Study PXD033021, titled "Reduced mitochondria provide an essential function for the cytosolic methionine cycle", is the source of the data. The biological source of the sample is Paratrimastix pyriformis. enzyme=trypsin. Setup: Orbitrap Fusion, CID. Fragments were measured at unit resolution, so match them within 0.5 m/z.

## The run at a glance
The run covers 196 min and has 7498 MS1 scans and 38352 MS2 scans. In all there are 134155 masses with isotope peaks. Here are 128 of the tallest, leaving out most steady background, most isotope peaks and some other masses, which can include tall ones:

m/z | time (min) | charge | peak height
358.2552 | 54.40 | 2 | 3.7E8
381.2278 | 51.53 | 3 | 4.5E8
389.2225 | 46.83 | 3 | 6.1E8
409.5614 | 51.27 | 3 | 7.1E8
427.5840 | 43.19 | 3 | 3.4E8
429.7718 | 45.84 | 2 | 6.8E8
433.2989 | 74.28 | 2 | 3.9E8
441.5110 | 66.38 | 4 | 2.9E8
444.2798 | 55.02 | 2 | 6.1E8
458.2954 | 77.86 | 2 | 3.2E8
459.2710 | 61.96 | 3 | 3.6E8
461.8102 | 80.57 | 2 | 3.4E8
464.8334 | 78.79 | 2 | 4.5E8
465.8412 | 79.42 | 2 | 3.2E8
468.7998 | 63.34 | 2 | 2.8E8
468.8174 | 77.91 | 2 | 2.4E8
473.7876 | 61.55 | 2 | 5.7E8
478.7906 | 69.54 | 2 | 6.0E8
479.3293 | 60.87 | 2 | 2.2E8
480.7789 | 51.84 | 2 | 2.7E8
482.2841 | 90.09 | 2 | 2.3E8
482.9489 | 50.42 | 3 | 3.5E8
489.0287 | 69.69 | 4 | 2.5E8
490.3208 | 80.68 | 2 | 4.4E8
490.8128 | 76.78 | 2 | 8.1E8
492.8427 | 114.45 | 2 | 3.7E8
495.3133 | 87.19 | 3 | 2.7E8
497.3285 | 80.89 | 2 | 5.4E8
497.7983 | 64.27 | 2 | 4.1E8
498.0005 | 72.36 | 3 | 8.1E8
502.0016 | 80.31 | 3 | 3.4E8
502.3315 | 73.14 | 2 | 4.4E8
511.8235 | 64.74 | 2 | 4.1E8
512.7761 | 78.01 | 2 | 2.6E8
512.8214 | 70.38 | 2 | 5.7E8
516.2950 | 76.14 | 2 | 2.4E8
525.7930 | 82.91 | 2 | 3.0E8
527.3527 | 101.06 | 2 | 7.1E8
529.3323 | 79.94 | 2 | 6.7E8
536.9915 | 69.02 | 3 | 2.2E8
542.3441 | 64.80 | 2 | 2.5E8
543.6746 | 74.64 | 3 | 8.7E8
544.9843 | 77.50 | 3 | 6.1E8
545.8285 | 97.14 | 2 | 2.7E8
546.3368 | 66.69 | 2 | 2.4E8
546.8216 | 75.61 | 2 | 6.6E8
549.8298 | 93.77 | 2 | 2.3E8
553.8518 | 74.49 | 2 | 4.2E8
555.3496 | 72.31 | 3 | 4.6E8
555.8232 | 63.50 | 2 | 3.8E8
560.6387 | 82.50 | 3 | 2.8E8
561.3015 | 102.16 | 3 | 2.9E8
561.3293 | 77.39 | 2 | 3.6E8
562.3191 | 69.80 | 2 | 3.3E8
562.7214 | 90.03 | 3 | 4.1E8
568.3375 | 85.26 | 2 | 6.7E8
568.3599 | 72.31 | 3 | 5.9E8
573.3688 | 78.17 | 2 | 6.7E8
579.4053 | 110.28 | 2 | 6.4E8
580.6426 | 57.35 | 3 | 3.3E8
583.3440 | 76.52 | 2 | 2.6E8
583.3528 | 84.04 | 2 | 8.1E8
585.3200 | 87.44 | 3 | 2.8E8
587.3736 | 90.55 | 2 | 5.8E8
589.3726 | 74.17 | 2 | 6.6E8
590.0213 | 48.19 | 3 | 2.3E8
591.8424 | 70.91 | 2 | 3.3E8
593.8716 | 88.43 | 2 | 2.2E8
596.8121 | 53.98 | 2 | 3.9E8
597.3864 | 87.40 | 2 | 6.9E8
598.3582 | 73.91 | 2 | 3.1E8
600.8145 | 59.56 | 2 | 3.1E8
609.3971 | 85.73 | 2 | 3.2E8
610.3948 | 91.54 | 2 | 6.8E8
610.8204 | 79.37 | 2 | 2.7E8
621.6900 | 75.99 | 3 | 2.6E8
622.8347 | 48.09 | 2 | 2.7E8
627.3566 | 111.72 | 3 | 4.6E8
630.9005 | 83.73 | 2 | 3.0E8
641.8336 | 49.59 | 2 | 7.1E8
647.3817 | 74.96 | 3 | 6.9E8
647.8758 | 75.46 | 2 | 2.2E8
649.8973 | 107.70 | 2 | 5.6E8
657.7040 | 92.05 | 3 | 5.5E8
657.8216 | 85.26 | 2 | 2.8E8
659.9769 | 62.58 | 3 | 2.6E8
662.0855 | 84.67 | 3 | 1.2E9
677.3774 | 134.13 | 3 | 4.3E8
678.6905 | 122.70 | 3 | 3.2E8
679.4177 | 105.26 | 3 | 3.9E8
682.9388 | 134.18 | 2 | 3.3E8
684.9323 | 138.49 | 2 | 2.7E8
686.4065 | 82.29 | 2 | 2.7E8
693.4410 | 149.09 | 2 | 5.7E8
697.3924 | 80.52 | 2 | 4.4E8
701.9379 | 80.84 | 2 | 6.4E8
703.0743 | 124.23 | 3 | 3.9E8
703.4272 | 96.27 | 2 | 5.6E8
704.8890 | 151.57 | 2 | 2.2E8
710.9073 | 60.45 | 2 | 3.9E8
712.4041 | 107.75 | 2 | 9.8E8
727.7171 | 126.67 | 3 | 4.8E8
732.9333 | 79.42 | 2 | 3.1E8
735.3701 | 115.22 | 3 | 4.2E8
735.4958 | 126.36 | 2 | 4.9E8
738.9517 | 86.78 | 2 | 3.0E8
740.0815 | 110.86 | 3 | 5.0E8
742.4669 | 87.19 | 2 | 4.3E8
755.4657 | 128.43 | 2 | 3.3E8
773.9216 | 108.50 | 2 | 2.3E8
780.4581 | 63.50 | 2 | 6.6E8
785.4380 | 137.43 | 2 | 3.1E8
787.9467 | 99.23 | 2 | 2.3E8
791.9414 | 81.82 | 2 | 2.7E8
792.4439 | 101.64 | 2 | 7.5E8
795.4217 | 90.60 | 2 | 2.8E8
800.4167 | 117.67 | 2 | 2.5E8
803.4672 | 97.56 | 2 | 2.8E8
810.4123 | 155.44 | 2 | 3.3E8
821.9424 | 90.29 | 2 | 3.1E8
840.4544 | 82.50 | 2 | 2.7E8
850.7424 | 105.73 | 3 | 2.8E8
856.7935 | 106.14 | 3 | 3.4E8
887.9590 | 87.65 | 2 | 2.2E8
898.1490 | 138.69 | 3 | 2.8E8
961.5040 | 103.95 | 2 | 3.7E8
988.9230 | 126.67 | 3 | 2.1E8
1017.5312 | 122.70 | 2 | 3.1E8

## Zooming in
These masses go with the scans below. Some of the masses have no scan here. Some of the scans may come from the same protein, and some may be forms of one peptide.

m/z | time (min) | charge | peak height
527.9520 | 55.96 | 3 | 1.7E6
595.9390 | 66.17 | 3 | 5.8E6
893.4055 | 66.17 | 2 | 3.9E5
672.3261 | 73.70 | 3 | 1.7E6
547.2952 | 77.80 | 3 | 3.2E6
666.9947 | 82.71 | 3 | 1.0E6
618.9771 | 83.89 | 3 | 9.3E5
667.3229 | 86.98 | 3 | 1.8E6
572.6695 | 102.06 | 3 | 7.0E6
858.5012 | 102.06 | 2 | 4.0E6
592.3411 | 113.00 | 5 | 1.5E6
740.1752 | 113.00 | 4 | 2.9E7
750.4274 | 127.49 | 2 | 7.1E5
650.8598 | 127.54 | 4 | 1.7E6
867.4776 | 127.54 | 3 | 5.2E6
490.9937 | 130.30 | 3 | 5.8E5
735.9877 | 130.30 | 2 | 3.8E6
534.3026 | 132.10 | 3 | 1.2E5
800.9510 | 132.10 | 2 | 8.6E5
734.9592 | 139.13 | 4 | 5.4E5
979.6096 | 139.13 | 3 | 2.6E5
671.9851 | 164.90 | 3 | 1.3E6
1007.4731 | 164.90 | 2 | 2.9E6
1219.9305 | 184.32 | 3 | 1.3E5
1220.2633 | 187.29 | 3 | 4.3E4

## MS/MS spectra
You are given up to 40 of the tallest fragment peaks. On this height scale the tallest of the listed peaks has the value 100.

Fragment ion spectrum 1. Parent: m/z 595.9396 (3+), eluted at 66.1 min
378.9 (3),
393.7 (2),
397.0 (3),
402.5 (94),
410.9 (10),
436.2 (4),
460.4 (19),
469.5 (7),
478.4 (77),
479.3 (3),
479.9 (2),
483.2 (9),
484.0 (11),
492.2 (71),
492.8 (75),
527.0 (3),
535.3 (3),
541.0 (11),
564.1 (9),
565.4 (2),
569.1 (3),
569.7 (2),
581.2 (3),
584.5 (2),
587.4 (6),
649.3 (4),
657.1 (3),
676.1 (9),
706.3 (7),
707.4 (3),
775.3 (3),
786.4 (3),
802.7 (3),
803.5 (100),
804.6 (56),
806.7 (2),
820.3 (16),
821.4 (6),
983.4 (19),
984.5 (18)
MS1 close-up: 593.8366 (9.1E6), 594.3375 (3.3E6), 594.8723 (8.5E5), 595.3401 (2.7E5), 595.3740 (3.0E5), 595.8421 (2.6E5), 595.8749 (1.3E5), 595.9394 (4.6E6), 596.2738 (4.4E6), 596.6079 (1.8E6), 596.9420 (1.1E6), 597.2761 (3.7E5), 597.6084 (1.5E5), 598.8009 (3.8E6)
Fragment ions:
y7++: 402.5
b7++: 410.9
y3: 436.2
b8-H2O++: 483.2
y8++: 484.0
b8++ or b5-H2O: 492.2
y4: 535.3
b9++: 541.0
y9++: 565.4
y5: 649.3
b6: 657.1
b12++: 676.1
y6: 706.3
y6 isotope: 707.4
y7: 803.5
y7 isotope: 804.6
b7: 820.3
b8: 983.4
Candidate: SGHEVM(ox)YYPGNVNFR - near certain, 99%
Source protein: Cobalamin synthesis protein P47K (PAPYR_6463, A0ABQ8UME8)

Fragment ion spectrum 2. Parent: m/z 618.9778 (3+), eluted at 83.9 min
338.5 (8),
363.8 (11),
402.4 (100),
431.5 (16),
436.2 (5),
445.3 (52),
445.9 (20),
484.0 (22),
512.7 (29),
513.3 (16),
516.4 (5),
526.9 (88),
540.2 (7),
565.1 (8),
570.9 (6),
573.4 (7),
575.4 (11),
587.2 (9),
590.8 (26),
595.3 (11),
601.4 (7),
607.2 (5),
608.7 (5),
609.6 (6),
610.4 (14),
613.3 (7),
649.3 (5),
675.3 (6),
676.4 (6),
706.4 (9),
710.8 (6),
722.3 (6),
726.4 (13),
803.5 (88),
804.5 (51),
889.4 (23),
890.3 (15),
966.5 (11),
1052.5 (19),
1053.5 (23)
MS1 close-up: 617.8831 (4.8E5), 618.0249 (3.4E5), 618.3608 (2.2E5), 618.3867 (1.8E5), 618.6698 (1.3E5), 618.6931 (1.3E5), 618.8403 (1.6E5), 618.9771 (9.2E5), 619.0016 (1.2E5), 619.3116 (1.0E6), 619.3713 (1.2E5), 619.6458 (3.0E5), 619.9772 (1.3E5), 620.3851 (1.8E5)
Relative to scan 1, the neutral mass is about 69.11 Da heavier. Shared peaks include scan 1's y3, y5, y6, y7, y7++ and y8++. Moved by the same mass, divided by the ion's charge: scan 1's b6 to 726.4 (b4 here), b7 to 889.4 (b5 here), b7++ to 445.3 (b5++ here), b8 to 1052.5 (b6 here), b9++ to 575.4 (b7++ here).
Fragment ions:
b4++: 363.8
y7++: 402.4
y3: 436.2
b5++: 445.3
y8++: 484.0
b6++: 526.9
b7++: 575.4
b3: 595.3
prec-H2O+++: 613.3
y5: 649.3
y6: 706.4
b10++: 710.8
b4: 726.4
y7: 803.5
y7 isotope: 804.5
b5: 889.4
b5 isotope: 890.3
y8: 966.5
b6: 1052.5
Candidate: (tmt)-HEVMYYPGNVNFR - near certain, 99%
Source protein: Cobalamin synthesis protein P47K (PAPYR_6463, A0ABQ8UME8)

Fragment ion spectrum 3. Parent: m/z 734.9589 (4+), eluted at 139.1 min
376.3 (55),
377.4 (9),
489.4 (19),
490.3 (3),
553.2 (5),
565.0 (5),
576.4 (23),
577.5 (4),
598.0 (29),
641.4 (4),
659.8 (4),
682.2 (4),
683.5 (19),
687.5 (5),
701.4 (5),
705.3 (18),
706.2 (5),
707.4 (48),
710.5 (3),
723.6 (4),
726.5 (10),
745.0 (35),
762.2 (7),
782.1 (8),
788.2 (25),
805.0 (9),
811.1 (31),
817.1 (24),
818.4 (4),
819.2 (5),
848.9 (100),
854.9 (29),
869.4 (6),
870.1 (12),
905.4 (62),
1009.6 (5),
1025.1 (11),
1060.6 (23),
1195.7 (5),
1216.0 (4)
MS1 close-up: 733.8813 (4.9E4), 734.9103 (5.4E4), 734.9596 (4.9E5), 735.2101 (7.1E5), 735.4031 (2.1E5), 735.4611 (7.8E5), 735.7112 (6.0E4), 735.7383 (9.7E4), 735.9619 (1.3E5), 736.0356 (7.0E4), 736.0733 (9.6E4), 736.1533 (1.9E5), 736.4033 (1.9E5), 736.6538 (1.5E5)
Fragment ions:
y1: 376.3
y1 isotope: 377.4
y2: 489.4
y2 isotope: 490.3
y9++: 565.0
y3: 576.4
y3 isotope: 577.5
b4: 641.4
y4-H2O: 687.5
y4: 705.3
y4 isotope: 706.2
b9++ or a5: 726.5
b10++: 762.2
y5: 818.4
b11++: 819.2
b13++: 905.4
b16++: 1025.1
b17++: 1060.6
Candidate: (tmt)-IANIILINK(tmt)ANTAPAAAIESIK(tmt) - near certain, 99%
Source protein: Cobalamin synthesis protein P47K (PAPYR_6463, A0ABQ8UME8)

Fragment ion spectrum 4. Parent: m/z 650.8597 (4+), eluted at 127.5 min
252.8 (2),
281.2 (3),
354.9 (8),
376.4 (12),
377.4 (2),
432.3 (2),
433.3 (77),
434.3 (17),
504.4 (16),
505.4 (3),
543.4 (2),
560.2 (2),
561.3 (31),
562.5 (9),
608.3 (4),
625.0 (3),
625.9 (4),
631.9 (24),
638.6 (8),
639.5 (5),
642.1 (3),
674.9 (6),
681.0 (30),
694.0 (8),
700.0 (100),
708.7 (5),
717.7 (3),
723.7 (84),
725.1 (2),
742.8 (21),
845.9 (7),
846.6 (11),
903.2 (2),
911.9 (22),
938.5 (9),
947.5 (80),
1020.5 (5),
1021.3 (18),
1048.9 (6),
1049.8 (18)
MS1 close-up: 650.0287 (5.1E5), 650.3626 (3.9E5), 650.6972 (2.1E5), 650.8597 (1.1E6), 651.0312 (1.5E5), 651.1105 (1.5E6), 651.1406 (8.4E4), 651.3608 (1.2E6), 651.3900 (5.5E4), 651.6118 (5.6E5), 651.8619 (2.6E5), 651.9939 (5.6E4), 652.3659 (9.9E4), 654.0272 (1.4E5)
Fragment ions:
y3++: 252.8
y4++: 281.2
y5++: 354.9
y1: 376.4
y1 isotope: 377.4
y2: 433.3
y2 isotope: 434.3
y3: 504.4
y3 isotope: 505.4
y4: 561.3
y4 isotope: 562.5
b10-H2O++: 625.0
b14++: 845.9
b15++: 911.9
b17++: 1020.5
b18++: 1048.9
Candidate: (tmt)-VLLIDDGPTLTHGEMAFGAGK(tmt) - very likely, 90%
Source protein: Cobalamin synthesis protein P47K (PAPYR_6463, A0ABQ8UME8)

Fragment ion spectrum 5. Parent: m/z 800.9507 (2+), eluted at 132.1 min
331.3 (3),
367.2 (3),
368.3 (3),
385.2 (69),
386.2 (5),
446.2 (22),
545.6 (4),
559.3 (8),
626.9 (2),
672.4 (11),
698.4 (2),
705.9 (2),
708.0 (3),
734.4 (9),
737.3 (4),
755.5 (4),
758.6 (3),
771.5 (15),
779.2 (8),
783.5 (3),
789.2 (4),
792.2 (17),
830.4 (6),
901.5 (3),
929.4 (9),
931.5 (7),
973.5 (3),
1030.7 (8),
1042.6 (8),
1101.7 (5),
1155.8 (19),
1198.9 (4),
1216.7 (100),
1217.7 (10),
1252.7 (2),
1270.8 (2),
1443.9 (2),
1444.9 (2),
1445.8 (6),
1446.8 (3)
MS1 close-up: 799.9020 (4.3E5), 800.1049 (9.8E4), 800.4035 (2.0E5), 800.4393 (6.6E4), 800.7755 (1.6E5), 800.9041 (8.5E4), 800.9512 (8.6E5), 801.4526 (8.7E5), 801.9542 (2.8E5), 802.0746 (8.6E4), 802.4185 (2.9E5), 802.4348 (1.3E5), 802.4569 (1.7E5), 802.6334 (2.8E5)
Fragment ions:
b1: 331.3
y3-H2O: 367.2
y3-NH3: 368.3
y3: 385.2
y3 isotope: 386.2
b2: 446.2
b3: 559.3
y11-H2O++: 626.9
b4: 672.4
b5: 771.5
prec-H2O++: 792.2
y7: 830.4
y8: 929.4
b6: 931.5
b7: 1030.7
y9: 1042.6
b8: 1101.7
y10: 1155.8
b9: 1216.7
b9 isotope: 1217.7
y11-H2O: 1252.7
y11: 1270.8
Candidate: (tmt)-TDLLVC(cam)VADPLR - near certain, 99%
Source protein: Cobalamin synthesis protein P47K (PAPYR_6463, A0ABQ8UME8)

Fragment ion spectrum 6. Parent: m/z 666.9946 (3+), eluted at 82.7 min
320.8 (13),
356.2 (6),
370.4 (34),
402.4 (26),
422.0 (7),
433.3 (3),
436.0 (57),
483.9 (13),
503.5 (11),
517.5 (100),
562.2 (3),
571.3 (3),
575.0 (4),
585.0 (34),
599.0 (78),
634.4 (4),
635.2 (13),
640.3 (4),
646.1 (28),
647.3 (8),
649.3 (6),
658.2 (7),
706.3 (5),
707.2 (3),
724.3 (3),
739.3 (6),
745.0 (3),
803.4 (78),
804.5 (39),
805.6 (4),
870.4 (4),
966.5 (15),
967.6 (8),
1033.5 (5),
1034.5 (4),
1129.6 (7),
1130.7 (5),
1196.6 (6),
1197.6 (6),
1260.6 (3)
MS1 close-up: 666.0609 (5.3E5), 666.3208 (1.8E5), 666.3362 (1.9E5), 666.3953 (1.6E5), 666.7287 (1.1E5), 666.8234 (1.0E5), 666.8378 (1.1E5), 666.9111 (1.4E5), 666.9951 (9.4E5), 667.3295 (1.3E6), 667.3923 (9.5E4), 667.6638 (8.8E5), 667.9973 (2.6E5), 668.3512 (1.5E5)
Against scan 2, the neutral mass is about 144.05 Da heavier. The peaks in common include that scan's y5, y6, y7, y7++, y8 and y8++. Shifted by that mass, divided by the ion's charge: scan 2's b3 to 739.3 (b5 here), b4 to 870.4 (b6 here), b5 to 1033.5 (b7 here), b5++ to 517.5 (b7++ here), b6 to 1196.6 (b8 here).
Fragment ions:
b4++: 320.8
b2-H2O: 356.2
b5++: 370.4
y7++: 402.4
b6++ or y3: 436.0
y8++: 483.9
b7++: 517.5
b8++: 599.0
b4: 640.3
y5: 649.3
y6: 706.3
b5: 739.3
y12++: 745.0
y7: 803.4
y7 isotope: 804.5
b6: 870.4
y8: 966.5
y8 isotope: 967.6
b7: 1033.5
b7 isotope: 1034.5
y9: 1129.6
y9 isotope: 1130.7
b8: 1196.6
y10: 1260.6
Candidate: (tmt)-SGHEVMYYPGNVNFR - near certain, 99%
Source protein: Cobalamin synthesis protein P47K (PAPYR_6463, A0ABQ8UME8)

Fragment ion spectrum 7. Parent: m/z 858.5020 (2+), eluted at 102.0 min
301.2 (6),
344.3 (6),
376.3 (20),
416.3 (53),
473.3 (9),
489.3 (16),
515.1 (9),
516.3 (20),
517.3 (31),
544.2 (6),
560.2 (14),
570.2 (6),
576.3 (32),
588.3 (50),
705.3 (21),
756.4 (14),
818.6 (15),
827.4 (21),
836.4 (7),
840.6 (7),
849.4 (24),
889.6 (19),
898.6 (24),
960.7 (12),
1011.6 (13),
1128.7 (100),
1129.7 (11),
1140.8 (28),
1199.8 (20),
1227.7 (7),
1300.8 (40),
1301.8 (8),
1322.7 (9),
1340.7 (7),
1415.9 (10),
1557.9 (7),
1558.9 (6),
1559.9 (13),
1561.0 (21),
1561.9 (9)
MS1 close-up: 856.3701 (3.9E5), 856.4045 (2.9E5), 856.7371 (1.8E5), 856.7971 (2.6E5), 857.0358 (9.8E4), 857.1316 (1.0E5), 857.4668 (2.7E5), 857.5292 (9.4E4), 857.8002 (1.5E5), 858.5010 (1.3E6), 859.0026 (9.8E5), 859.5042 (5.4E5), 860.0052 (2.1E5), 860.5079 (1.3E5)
Compared with scan 3, the neutral mass is about 1220.82 Da lighter. Recurring here: that scan's y1, y3, y4 and y5.
Fragment ions:
b1: 301.2
y1: 376.3
b2: 416.3
y2 or a3: 489.3
y8++: 516.3
b3: 517.3
a4: 560.2
b4-H2O: 570.2
y3: 576.3
b4: 588.3
y4: 705.3
b6: 756.4
y5: 818.6
b7: 827.4
prec-H2O++: 849.4
y6: 889.6
b8: 898.6
y7: 960.7
b9: 1011.6
y9: 1128.7
y9 isotope: 1129.7
b10: 1140.8
y10: 1199.8
b11: 1227.7
y11: 1300.8
y11 isotope: 1301.8
b12-H2O: 1322.7
b12: 1340.7
y12: 1415.9
Candidate: (tmt)-AN(deam)TAPAAAIESIK(tmt) - near certain, 98%
Source protein: Cobalamin synthesis protein P47K (PAPYR_6463, A0ABQ8UME8)

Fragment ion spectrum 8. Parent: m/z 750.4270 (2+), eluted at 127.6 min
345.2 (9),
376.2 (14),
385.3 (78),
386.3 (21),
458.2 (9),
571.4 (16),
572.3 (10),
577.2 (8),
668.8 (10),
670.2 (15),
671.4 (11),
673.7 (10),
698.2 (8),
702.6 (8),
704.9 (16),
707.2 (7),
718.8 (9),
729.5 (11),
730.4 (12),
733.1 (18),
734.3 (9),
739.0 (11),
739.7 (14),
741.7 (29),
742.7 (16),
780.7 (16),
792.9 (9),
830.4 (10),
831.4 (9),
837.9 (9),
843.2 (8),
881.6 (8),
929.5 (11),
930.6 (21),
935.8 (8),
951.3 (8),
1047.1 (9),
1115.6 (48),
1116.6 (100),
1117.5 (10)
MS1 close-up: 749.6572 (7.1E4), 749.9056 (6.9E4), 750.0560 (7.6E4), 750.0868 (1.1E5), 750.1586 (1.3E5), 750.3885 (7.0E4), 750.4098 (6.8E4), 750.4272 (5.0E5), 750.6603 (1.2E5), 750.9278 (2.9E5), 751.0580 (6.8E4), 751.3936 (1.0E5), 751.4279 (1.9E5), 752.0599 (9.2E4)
Relative to scan 5, the neutral mass is about 101.05 Da lighter. Shared peaks include that scan's y3 and y8. Shifted by that mass: scan 5's b2 to 345.2 (b1 here), b3 to 458.2 (b2 here), b9 to 1115.6 (b8 here).
Fragment ions:
b1: 345.2
y3: 385.3
y3 isotope: 386.3
b2: 458.2
b3 or y5: 571.4
y7 or b5: 830.4
y8: 929.5
b8: 1115.6
Candidate: (tmt)-DLLVC(cam)VADPLR - near certain, 99%
Source protein: Cobalamin synthesis protein P47K (PAPYR_6463, A0ABQ8UME8)

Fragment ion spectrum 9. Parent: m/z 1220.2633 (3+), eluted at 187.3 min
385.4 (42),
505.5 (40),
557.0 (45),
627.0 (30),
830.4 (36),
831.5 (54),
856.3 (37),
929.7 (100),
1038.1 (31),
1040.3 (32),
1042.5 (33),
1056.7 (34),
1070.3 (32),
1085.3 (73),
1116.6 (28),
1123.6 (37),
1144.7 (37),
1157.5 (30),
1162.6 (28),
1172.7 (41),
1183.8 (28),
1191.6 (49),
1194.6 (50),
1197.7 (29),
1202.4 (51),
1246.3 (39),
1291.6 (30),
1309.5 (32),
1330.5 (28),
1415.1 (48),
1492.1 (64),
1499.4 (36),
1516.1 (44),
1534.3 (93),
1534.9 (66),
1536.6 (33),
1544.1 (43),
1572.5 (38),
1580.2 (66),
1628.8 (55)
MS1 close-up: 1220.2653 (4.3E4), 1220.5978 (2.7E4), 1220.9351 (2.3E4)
Fragment ions:
y3: 385.4
y7: 830.4
b6: 856.3
y8: 929.7
y9 or b7: 1042.5
b8: 1157.5
b23++: 1415.1
b25++: 1544.1
b26++: 1580.2
Candidate: (tmt)-EADVVIWDGGNNDFSFYQTDLLVC(cam)VADPLR at M+1 - likely, 80%; anything else - long shot, 20%
Source protein: Cobalamin synthesis protein P47K (PAPYR_6463, A0ABQ8UME8), if the peptide is right

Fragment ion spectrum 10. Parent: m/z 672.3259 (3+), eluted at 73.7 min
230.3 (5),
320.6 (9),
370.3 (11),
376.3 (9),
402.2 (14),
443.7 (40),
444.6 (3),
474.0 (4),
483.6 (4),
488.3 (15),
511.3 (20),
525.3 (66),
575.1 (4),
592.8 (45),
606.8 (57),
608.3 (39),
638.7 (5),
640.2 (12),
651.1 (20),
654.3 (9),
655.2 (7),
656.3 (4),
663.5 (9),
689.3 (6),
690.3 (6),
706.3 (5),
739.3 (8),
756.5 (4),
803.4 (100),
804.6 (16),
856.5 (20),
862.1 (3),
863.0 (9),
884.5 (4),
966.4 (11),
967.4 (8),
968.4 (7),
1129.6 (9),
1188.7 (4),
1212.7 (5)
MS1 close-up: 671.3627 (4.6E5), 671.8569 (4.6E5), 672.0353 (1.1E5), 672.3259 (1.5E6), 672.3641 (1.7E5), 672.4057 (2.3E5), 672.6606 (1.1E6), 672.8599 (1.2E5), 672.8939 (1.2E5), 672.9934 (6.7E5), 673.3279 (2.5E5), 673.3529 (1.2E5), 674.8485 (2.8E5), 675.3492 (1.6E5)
Compared with scan 1, the neutral mass is about 229.16 Da heavier. Recurring here: that scan's y6, y7, y7++ and y8++. Shifted by that mass, divided by the ion's charge: that scan's b7++ to 525.3, b8 to 1212.7.
Fragment ions:
b4++: 320.6
b5++: 370.3
y7++: 402.2
b6++: 443.7
y8++: 483.6
b3: 511.3
b7++: 525.3
b8++: 606.8
y10++: 638.7
b4: 640.2
y6-NH3: 689.3
y6: 706.3
b5: 739.3
y7: 803.4
y7 isotope: 804.6
y8: 966.4
y8 isotope: 967.4
y9: 1129.6
b8: 1212.7
Candidate: (tmt)-SGHEVM(ox)YYPGNVNFR - near certain, 99%
Source protein: Cobalamin synthesis protein P47K (PAPYR_6463, A0ABQ8UME8)

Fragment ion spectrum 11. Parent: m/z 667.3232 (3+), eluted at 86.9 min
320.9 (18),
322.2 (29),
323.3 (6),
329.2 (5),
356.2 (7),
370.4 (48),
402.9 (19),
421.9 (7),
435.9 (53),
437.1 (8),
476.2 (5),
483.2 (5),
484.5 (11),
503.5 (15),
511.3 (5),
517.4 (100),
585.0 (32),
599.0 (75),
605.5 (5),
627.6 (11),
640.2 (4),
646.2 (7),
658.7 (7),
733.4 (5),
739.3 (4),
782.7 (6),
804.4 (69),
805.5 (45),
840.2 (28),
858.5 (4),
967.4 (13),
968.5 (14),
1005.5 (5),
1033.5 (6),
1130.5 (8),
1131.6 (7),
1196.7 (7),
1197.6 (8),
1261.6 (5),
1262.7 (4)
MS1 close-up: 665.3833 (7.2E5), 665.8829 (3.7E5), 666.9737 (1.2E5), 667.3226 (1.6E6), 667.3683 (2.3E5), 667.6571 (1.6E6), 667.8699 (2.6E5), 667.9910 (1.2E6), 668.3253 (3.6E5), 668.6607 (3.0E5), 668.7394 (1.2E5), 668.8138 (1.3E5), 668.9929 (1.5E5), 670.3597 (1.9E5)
Against scan 6, the neutral mass is about 0.99 Da heavier. Shared peaks include that scan's b4++, b5, b5++, b7, b7++, b8, b8++ and y7++.
Fragment ions:
b4++: 320.9
y2: 322.2
b2-H2O: 356.2
b5++: 370.4
y7++: 402.9
b6++: 435.9
a3: 483.2
y8++: 484.5
b3: 511.3
b7++: 517.4
b8++: 599.0
b4: 640.2
b5: 739.3
y7: 804.4
y7 isotope: 805.5
b13++: 840.2
y8: 967.4
b7: 1033.5
y9: 1130.5
y9 isotope: 1131.6
b8: 1196.7
y10: 1261.6
y10 isotope: 1262.7
Candidate: (tmt)-SGHEVMYYPGNVN(deam)FR - very likely, 85%; (tmt)-SGHEVMYYPGN(deam)VNFR - long shot, 10%
Same sequence; the site is what is uncertain.
Source protein: Cobalamin synthesis protein P47K (PAPYR_6463, A0ABQ8UME8)

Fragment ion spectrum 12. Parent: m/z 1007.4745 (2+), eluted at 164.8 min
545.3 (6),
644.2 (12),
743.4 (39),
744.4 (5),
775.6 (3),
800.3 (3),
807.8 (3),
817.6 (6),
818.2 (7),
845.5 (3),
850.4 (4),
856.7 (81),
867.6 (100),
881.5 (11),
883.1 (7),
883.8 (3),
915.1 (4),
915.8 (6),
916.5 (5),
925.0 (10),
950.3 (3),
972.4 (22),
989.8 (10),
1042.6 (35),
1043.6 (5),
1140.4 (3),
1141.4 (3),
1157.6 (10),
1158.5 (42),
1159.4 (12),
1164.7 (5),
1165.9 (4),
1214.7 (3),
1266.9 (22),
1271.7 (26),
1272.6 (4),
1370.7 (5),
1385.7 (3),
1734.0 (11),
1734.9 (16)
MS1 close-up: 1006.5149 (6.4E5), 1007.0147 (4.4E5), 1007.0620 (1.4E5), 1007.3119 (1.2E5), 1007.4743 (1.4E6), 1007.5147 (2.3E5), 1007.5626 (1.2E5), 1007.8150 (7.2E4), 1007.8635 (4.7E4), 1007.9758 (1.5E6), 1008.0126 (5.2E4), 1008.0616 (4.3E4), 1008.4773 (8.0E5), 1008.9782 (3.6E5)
Fragment ions:
b3: 545.3
b4: 644.2
y6 or b5: 743.4
y7: 800.3
b6: 856.7
y9: 972.4
b7: 1042.6
b7 isotope: 1043.6
y10-H2O: 1140.4
y10-NH3: 1141.4
b8: 1157.6
y10: 1158.5
y10 isotope: 1159.4
b9: 1214.7
b10: 1271.7
b10 isotope: 1272.6
y12: 1370.7
b11: 1385.7
Candidate: (tmt)-EADVVIWDGGNNDFSF - near certain, 99%
Source protein: Cobalamin synthesis protein P47K (PAPYR_6463, A0ABQ8UME8)

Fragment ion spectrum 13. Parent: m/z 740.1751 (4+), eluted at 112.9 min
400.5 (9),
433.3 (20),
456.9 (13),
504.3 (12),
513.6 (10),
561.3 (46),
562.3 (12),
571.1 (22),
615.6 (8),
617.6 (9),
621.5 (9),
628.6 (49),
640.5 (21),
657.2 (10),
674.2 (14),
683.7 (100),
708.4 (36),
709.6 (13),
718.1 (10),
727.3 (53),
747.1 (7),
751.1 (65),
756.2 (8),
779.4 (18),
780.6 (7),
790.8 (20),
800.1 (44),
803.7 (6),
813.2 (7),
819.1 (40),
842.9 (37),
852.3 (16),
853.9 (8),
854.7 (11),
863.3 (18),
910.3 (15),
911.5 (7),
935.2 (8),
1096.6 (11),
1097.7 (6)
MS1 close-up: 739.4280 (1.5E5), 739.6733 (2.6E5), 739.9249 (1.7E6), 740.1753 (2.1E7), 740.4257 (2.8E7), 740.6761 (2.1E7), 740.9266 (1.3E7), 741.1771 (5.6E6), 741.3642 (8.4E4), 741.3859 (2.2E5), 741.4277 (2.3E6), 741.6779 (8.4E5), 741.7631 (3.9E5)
Against scan 4, the neutral mass is about 357.26 Da heavier. Shared peaks include that scan's y2, y3 and y4.
Fragment ions:
b3++: 400.5
y2: 433.3
b4++: 456.9
y3: 504.3
b5++: 513.6
y4: 561.3
y4 isotope: 562.3
b6++: 571.1
b13+++: 621.5
b7++: 628.6
b14+++: 640.5
b8++: 657.2
b15+++: 683.7
y5: 708.4
y5 isotope: 709.6
b16+++: 727.3
b17+++: 751.1
b10++: 756.2
y6: 779.4
y6 isotope: 780.6
b18+++: 800.1
b19+++: 819.1
b20+++ or y15-H2O++: 842.9
y15++: 852.3
b12-H2O++: 853.9
b12++: 863.3
y9: 1096.6
y9 isotope: 1097.7
Candidate: (tmt)-K(tmt)VLLIDDGPTLTHGEMAFGAGK(tmt) - near certain, 99%
Source protein: Cobalamin synthesis protein P47K (PAPYR_6463, A0ABQ8UME8)

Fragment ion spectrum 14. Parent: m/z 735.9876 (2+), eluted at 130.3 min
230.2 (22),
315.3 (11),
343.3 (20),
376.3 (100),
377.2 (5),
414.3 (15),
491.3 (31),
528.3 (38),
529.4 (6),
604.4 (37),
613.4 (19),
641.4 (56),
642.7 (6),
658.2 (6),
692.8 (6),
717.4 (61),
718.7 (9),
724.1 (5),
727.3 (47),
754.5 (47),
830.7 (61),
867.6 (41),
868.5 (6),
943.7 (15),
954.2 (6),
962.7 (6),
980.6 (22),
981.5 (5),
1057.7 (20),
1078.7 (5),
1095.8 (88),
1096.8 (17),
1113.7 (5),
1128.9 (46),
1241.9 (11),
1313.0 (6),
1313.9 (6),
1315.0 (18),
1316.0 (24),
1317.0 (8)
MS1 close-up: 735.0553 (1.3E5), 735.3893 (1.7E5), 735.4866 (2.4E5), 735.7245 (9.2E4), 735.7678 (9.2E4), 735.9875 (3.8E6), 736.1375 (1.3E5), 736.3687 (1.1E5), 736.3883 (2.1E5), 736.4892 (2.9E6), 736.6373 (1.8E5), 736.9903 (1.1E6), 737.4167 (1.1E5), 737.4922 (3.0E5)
Fragment ions:
a1: 315.3
b1: 343.3
y1: 376.3
y1 isotope: 377.2
b2: 414.3
y2: 491.3
b3: 528.3
y3: 604.4
a4: 613.4
b4: 641.4
y4: 717.4
prec-H2O++: 727.3
b5: 754.5
y5: 830.7
b6: 867.6
b6 isotope: 868.5
y6: 943.7
b7-H2O: 962.7
b7: 980.6
b7 isotope: 981.5
y7: 1057.7
b8-NH3: 1078.7
b8: 1095.8
b8 isotope: 1096.8
y8: 1128.9
Candidate: (tmt)-IANIILIN(deam)K(tmt) - near certain, 99%
Source protein: Cobalamin synthesis protein P47K (PAPYR_6463, A0ABQ8UME8)

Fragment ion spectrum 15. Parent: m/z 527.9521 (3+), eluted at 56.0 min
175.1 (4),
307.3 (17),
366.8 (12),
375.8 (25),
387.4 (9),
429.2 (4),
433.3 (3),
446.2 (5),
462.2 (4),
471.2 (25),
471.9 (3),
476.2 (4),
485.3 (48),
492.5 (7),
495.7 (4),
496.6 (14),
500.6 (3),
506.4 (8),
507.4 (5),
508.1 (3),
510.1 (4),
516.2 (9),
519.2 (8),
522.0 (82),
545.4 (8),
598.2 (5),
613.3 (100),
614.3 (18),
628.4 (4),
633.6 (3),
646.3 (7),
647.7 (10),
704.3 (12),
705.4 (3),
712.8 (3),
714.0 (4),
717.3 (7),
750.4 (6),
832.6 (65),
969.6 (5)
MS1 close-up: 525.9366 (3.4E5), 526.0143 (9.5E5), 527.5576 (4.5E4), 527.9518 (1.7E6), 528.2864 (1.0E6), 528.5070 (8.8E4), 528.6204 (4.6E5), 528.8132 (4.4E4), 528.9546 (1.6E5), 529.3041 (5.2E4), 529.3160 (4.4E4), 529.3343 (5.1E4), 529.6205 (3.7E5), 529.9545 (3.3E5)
Fragment ions:
y1: 175.1
y6-H2O++: 366.8
y6++: 375.8
y3: 387.4
y7++: 433.3
b2: 446.2
b7-H2O++: 476.2
b7++: 485.3
y4: 516.2
y9++: 519.2
prec-H2O+++: 522.0
b3: 545.4
y5: 613.3
y5 isotope: 614.3
b4-H2O: 628.4
y11++: 633.6
b4: 646.3
b10++: 647.7
b11++: 704.3
b5: 717.3
y6: 750.4
b6: 832.6
b7: 969.6
Candidate: (tmt)-SEVTADHPEVIR - near certain, 99%
Source protein: Cobalamin synthesis protein P47K (PAPYR_6463, A0ABQ8UME8)

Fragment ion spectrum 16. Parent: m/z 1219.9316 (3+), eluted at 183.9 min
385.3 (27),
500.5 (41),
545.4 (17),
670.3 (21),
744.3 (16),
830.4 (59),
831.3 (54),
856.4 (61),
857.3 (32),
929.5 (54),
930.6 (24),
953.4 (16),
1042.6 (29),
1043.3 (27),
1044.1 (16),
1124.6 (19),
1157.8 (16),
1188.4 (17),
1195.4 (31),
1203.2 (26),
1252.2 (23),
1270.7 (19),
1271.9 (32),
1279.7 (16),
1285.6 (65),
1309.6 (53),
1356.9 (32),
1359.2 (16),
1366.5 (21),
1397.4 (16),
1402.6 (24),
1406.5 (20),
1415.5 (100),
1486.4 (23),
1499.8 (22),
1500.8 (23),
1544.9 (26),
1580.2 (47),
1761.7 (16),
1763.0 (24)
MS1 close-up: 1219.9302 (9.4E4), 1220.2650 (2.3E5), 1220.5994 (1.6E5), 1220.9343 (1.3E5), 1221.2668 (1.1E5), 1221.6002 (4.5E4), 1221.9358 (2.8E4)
Relative to scan 5, this peptide measures about 2056.89 Da heavier. Recurring here: scan 5's y3, y7, y8 and y11.
Fragment ions:
y3: 385.3
b3: 545.4
y6: 670.3
y7: 830.4
y8: 929.5
y8 isotope: 930.6
y9 or b7: 1042.6
b20++: 1252.2
y11: 1270.7
b10: 1271.9
y13: 1499.8
y13 isotope: 1500.8
b26++: 1580.2
b14: 1761.7
Candidate: (tmt)-EADVVIWDGGNNDFSFYQTDLLVC(cam)VADPLR - very likely, 90%
Source protein: Cobalamin synthesis protein P47K (PAPYR_6463, A0ABQ8UME8)

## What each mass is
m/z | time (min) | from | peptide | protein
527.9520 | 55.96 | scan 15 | (tmt)-SEVTADHPEVIR | Cobalamin synthesis protein P47K (A0ABQ8UME8)
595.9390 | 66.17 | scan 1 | SGHEVM(ox)YYPGNVNFR | Cobalamin synthesis protein P47K (A0ABQ8UME8)
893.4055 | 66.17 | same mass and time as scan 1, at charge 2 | SGHEVM(ox)YYPGNVNFR | Cobalamin synthesis protein P47K (A0ABQ8UME8)
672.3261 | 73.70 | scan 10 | (tmt)-SGHEVM(ox)YYPGNVNFR | Cobalamin synthesis protein P47K (A0ABQ8UME8)
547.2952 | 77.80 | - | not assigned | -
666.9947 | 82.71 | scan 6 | (tmt)-SGHEVMYYPGNVNFR | Cobalamin synthesis protein P47K (A0ABQ8UME8)
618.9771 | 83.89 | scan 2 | (tmt)-HEVMYYPGNVNFR | Cobalamin synthesis protein P47K (A0ABQ8UME8)
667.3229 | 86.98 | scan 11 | (tmt)-SGHEVMYYPGNVN(deam)FR (site uncertain) | Cobalamin synthesis protein P47K (A0ABQ8UME8)
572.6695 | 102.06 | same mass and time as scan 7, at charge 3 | (tmt)-AN(deam)TAPAAAIESIK(tmt) | Cobalamin synthesis protein P47K (A0ABQ8UME8)
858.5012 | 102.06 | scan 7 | (tmt)-AN(deam)TAPAAAIESIK(tmt) | Cobalamin synthesis protein P47K (A0ABQ8UME8)
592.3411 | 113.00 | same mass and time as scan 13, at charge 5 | (tmt)-K(tmt)VLLIDDGPTLTHGEMAFGAGK(tmt) | Cobalamin synthesis protein P47K (A0ABQ8UME8)
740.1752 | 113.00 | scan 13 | (tmt)-K(tmt)VLLIDDGPTLTHGEMAFGAGK(tmt) | Cobalamin synthesis protein P47K (A0ABQ8UME8)
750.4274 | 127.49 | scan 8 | (tmt)-DLLVC(cam)VADPLR | Cobalamin synthesis protein P47K (A0ABQ8UME8)
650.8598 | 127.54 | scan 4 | (tmt)-VLLIDDGPTLTHGEMAFGAGK(tmt) | Cobalamin synthesis protein P47K (A0ABQ8UME8)
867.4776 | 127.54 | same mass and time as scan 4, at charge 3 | (tmt)-VLLIDDGPTLTHGEMAFGAGK(tmt) | Cobalamin synthesis protein P47K (A0ABQ8UME8)
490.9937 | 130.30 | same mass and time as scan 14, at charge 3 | (tmt)-IANIILIN(deam)K(tmt) | Cobalamin synthesis protein P47K (A0ABQ8UME8)
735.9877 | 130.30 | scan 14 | (tmt)-IANIILIN(deam)K(tmt) | Cobalamin synthesis protein P47K (A0ABQ8UME8)
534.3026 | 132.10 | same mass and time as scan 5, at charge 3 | (tmt)-TDLLVC(cam)VADPLR | Cobalamin synthesis protein P47K (A0ABQ8UME8)
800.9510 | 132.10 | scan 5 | (tmt)-TDLLVC(cam)VADPLR | Cobalamin synthesis protein P47K (A0ABQ8UME8)
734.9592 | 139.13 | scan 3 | (tmt)-IANIILINK(tmt)ANTAPAAAIESIK(tmt) | Cobalamin synthesis protein P47K (A0ABQ8UME8)
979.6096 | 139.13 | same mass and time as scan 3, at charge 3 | (tmt)-IANIILINK(tmt)ANTAPAAAIESIK(tmt) | Cobalamin synthesis protein P47K (A0ABQ8UME8)
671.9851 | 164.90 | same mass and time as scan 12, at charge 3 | (tmt)-EADVVIWDGGNNDFSF | Cobalamin synthesis protein P47K (A0ABQ8UME8)
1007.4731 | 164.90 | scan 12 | (tmt)-EADVVIWDGGNNDFSF | Cobalamin synthesis protein P47K (A0ABQ8UME8)
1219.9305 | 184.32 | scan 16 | (tmt)-EADVVIWDGGNNDFSFYQTDLLVC(cam)VADPLR | Cobalamin synthesis protein P47K (A0ABQ8UME8)
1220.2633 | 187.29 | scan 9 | (tmt)-EADVVIWDGGNNDFSFYQTDLLVC(cam)VADPLR at M+1 (uncertain) | Cobalamin synthesis protein P47K (A0ABQ8UME8), if the peptide is right

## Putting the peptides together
- Scans 1, 2, 3, 4, 5, 6, 7, 8, 10, 11, 12, 13, 14, 15 and 16: 12 peptides of Cobalamin synthesis protein P47K (PAPYR_6463, A0ABQ8UME8). These scans cover residues 778-844, 861-872 and 875-896 of its 1007 residues. Scan 9 may belong here too.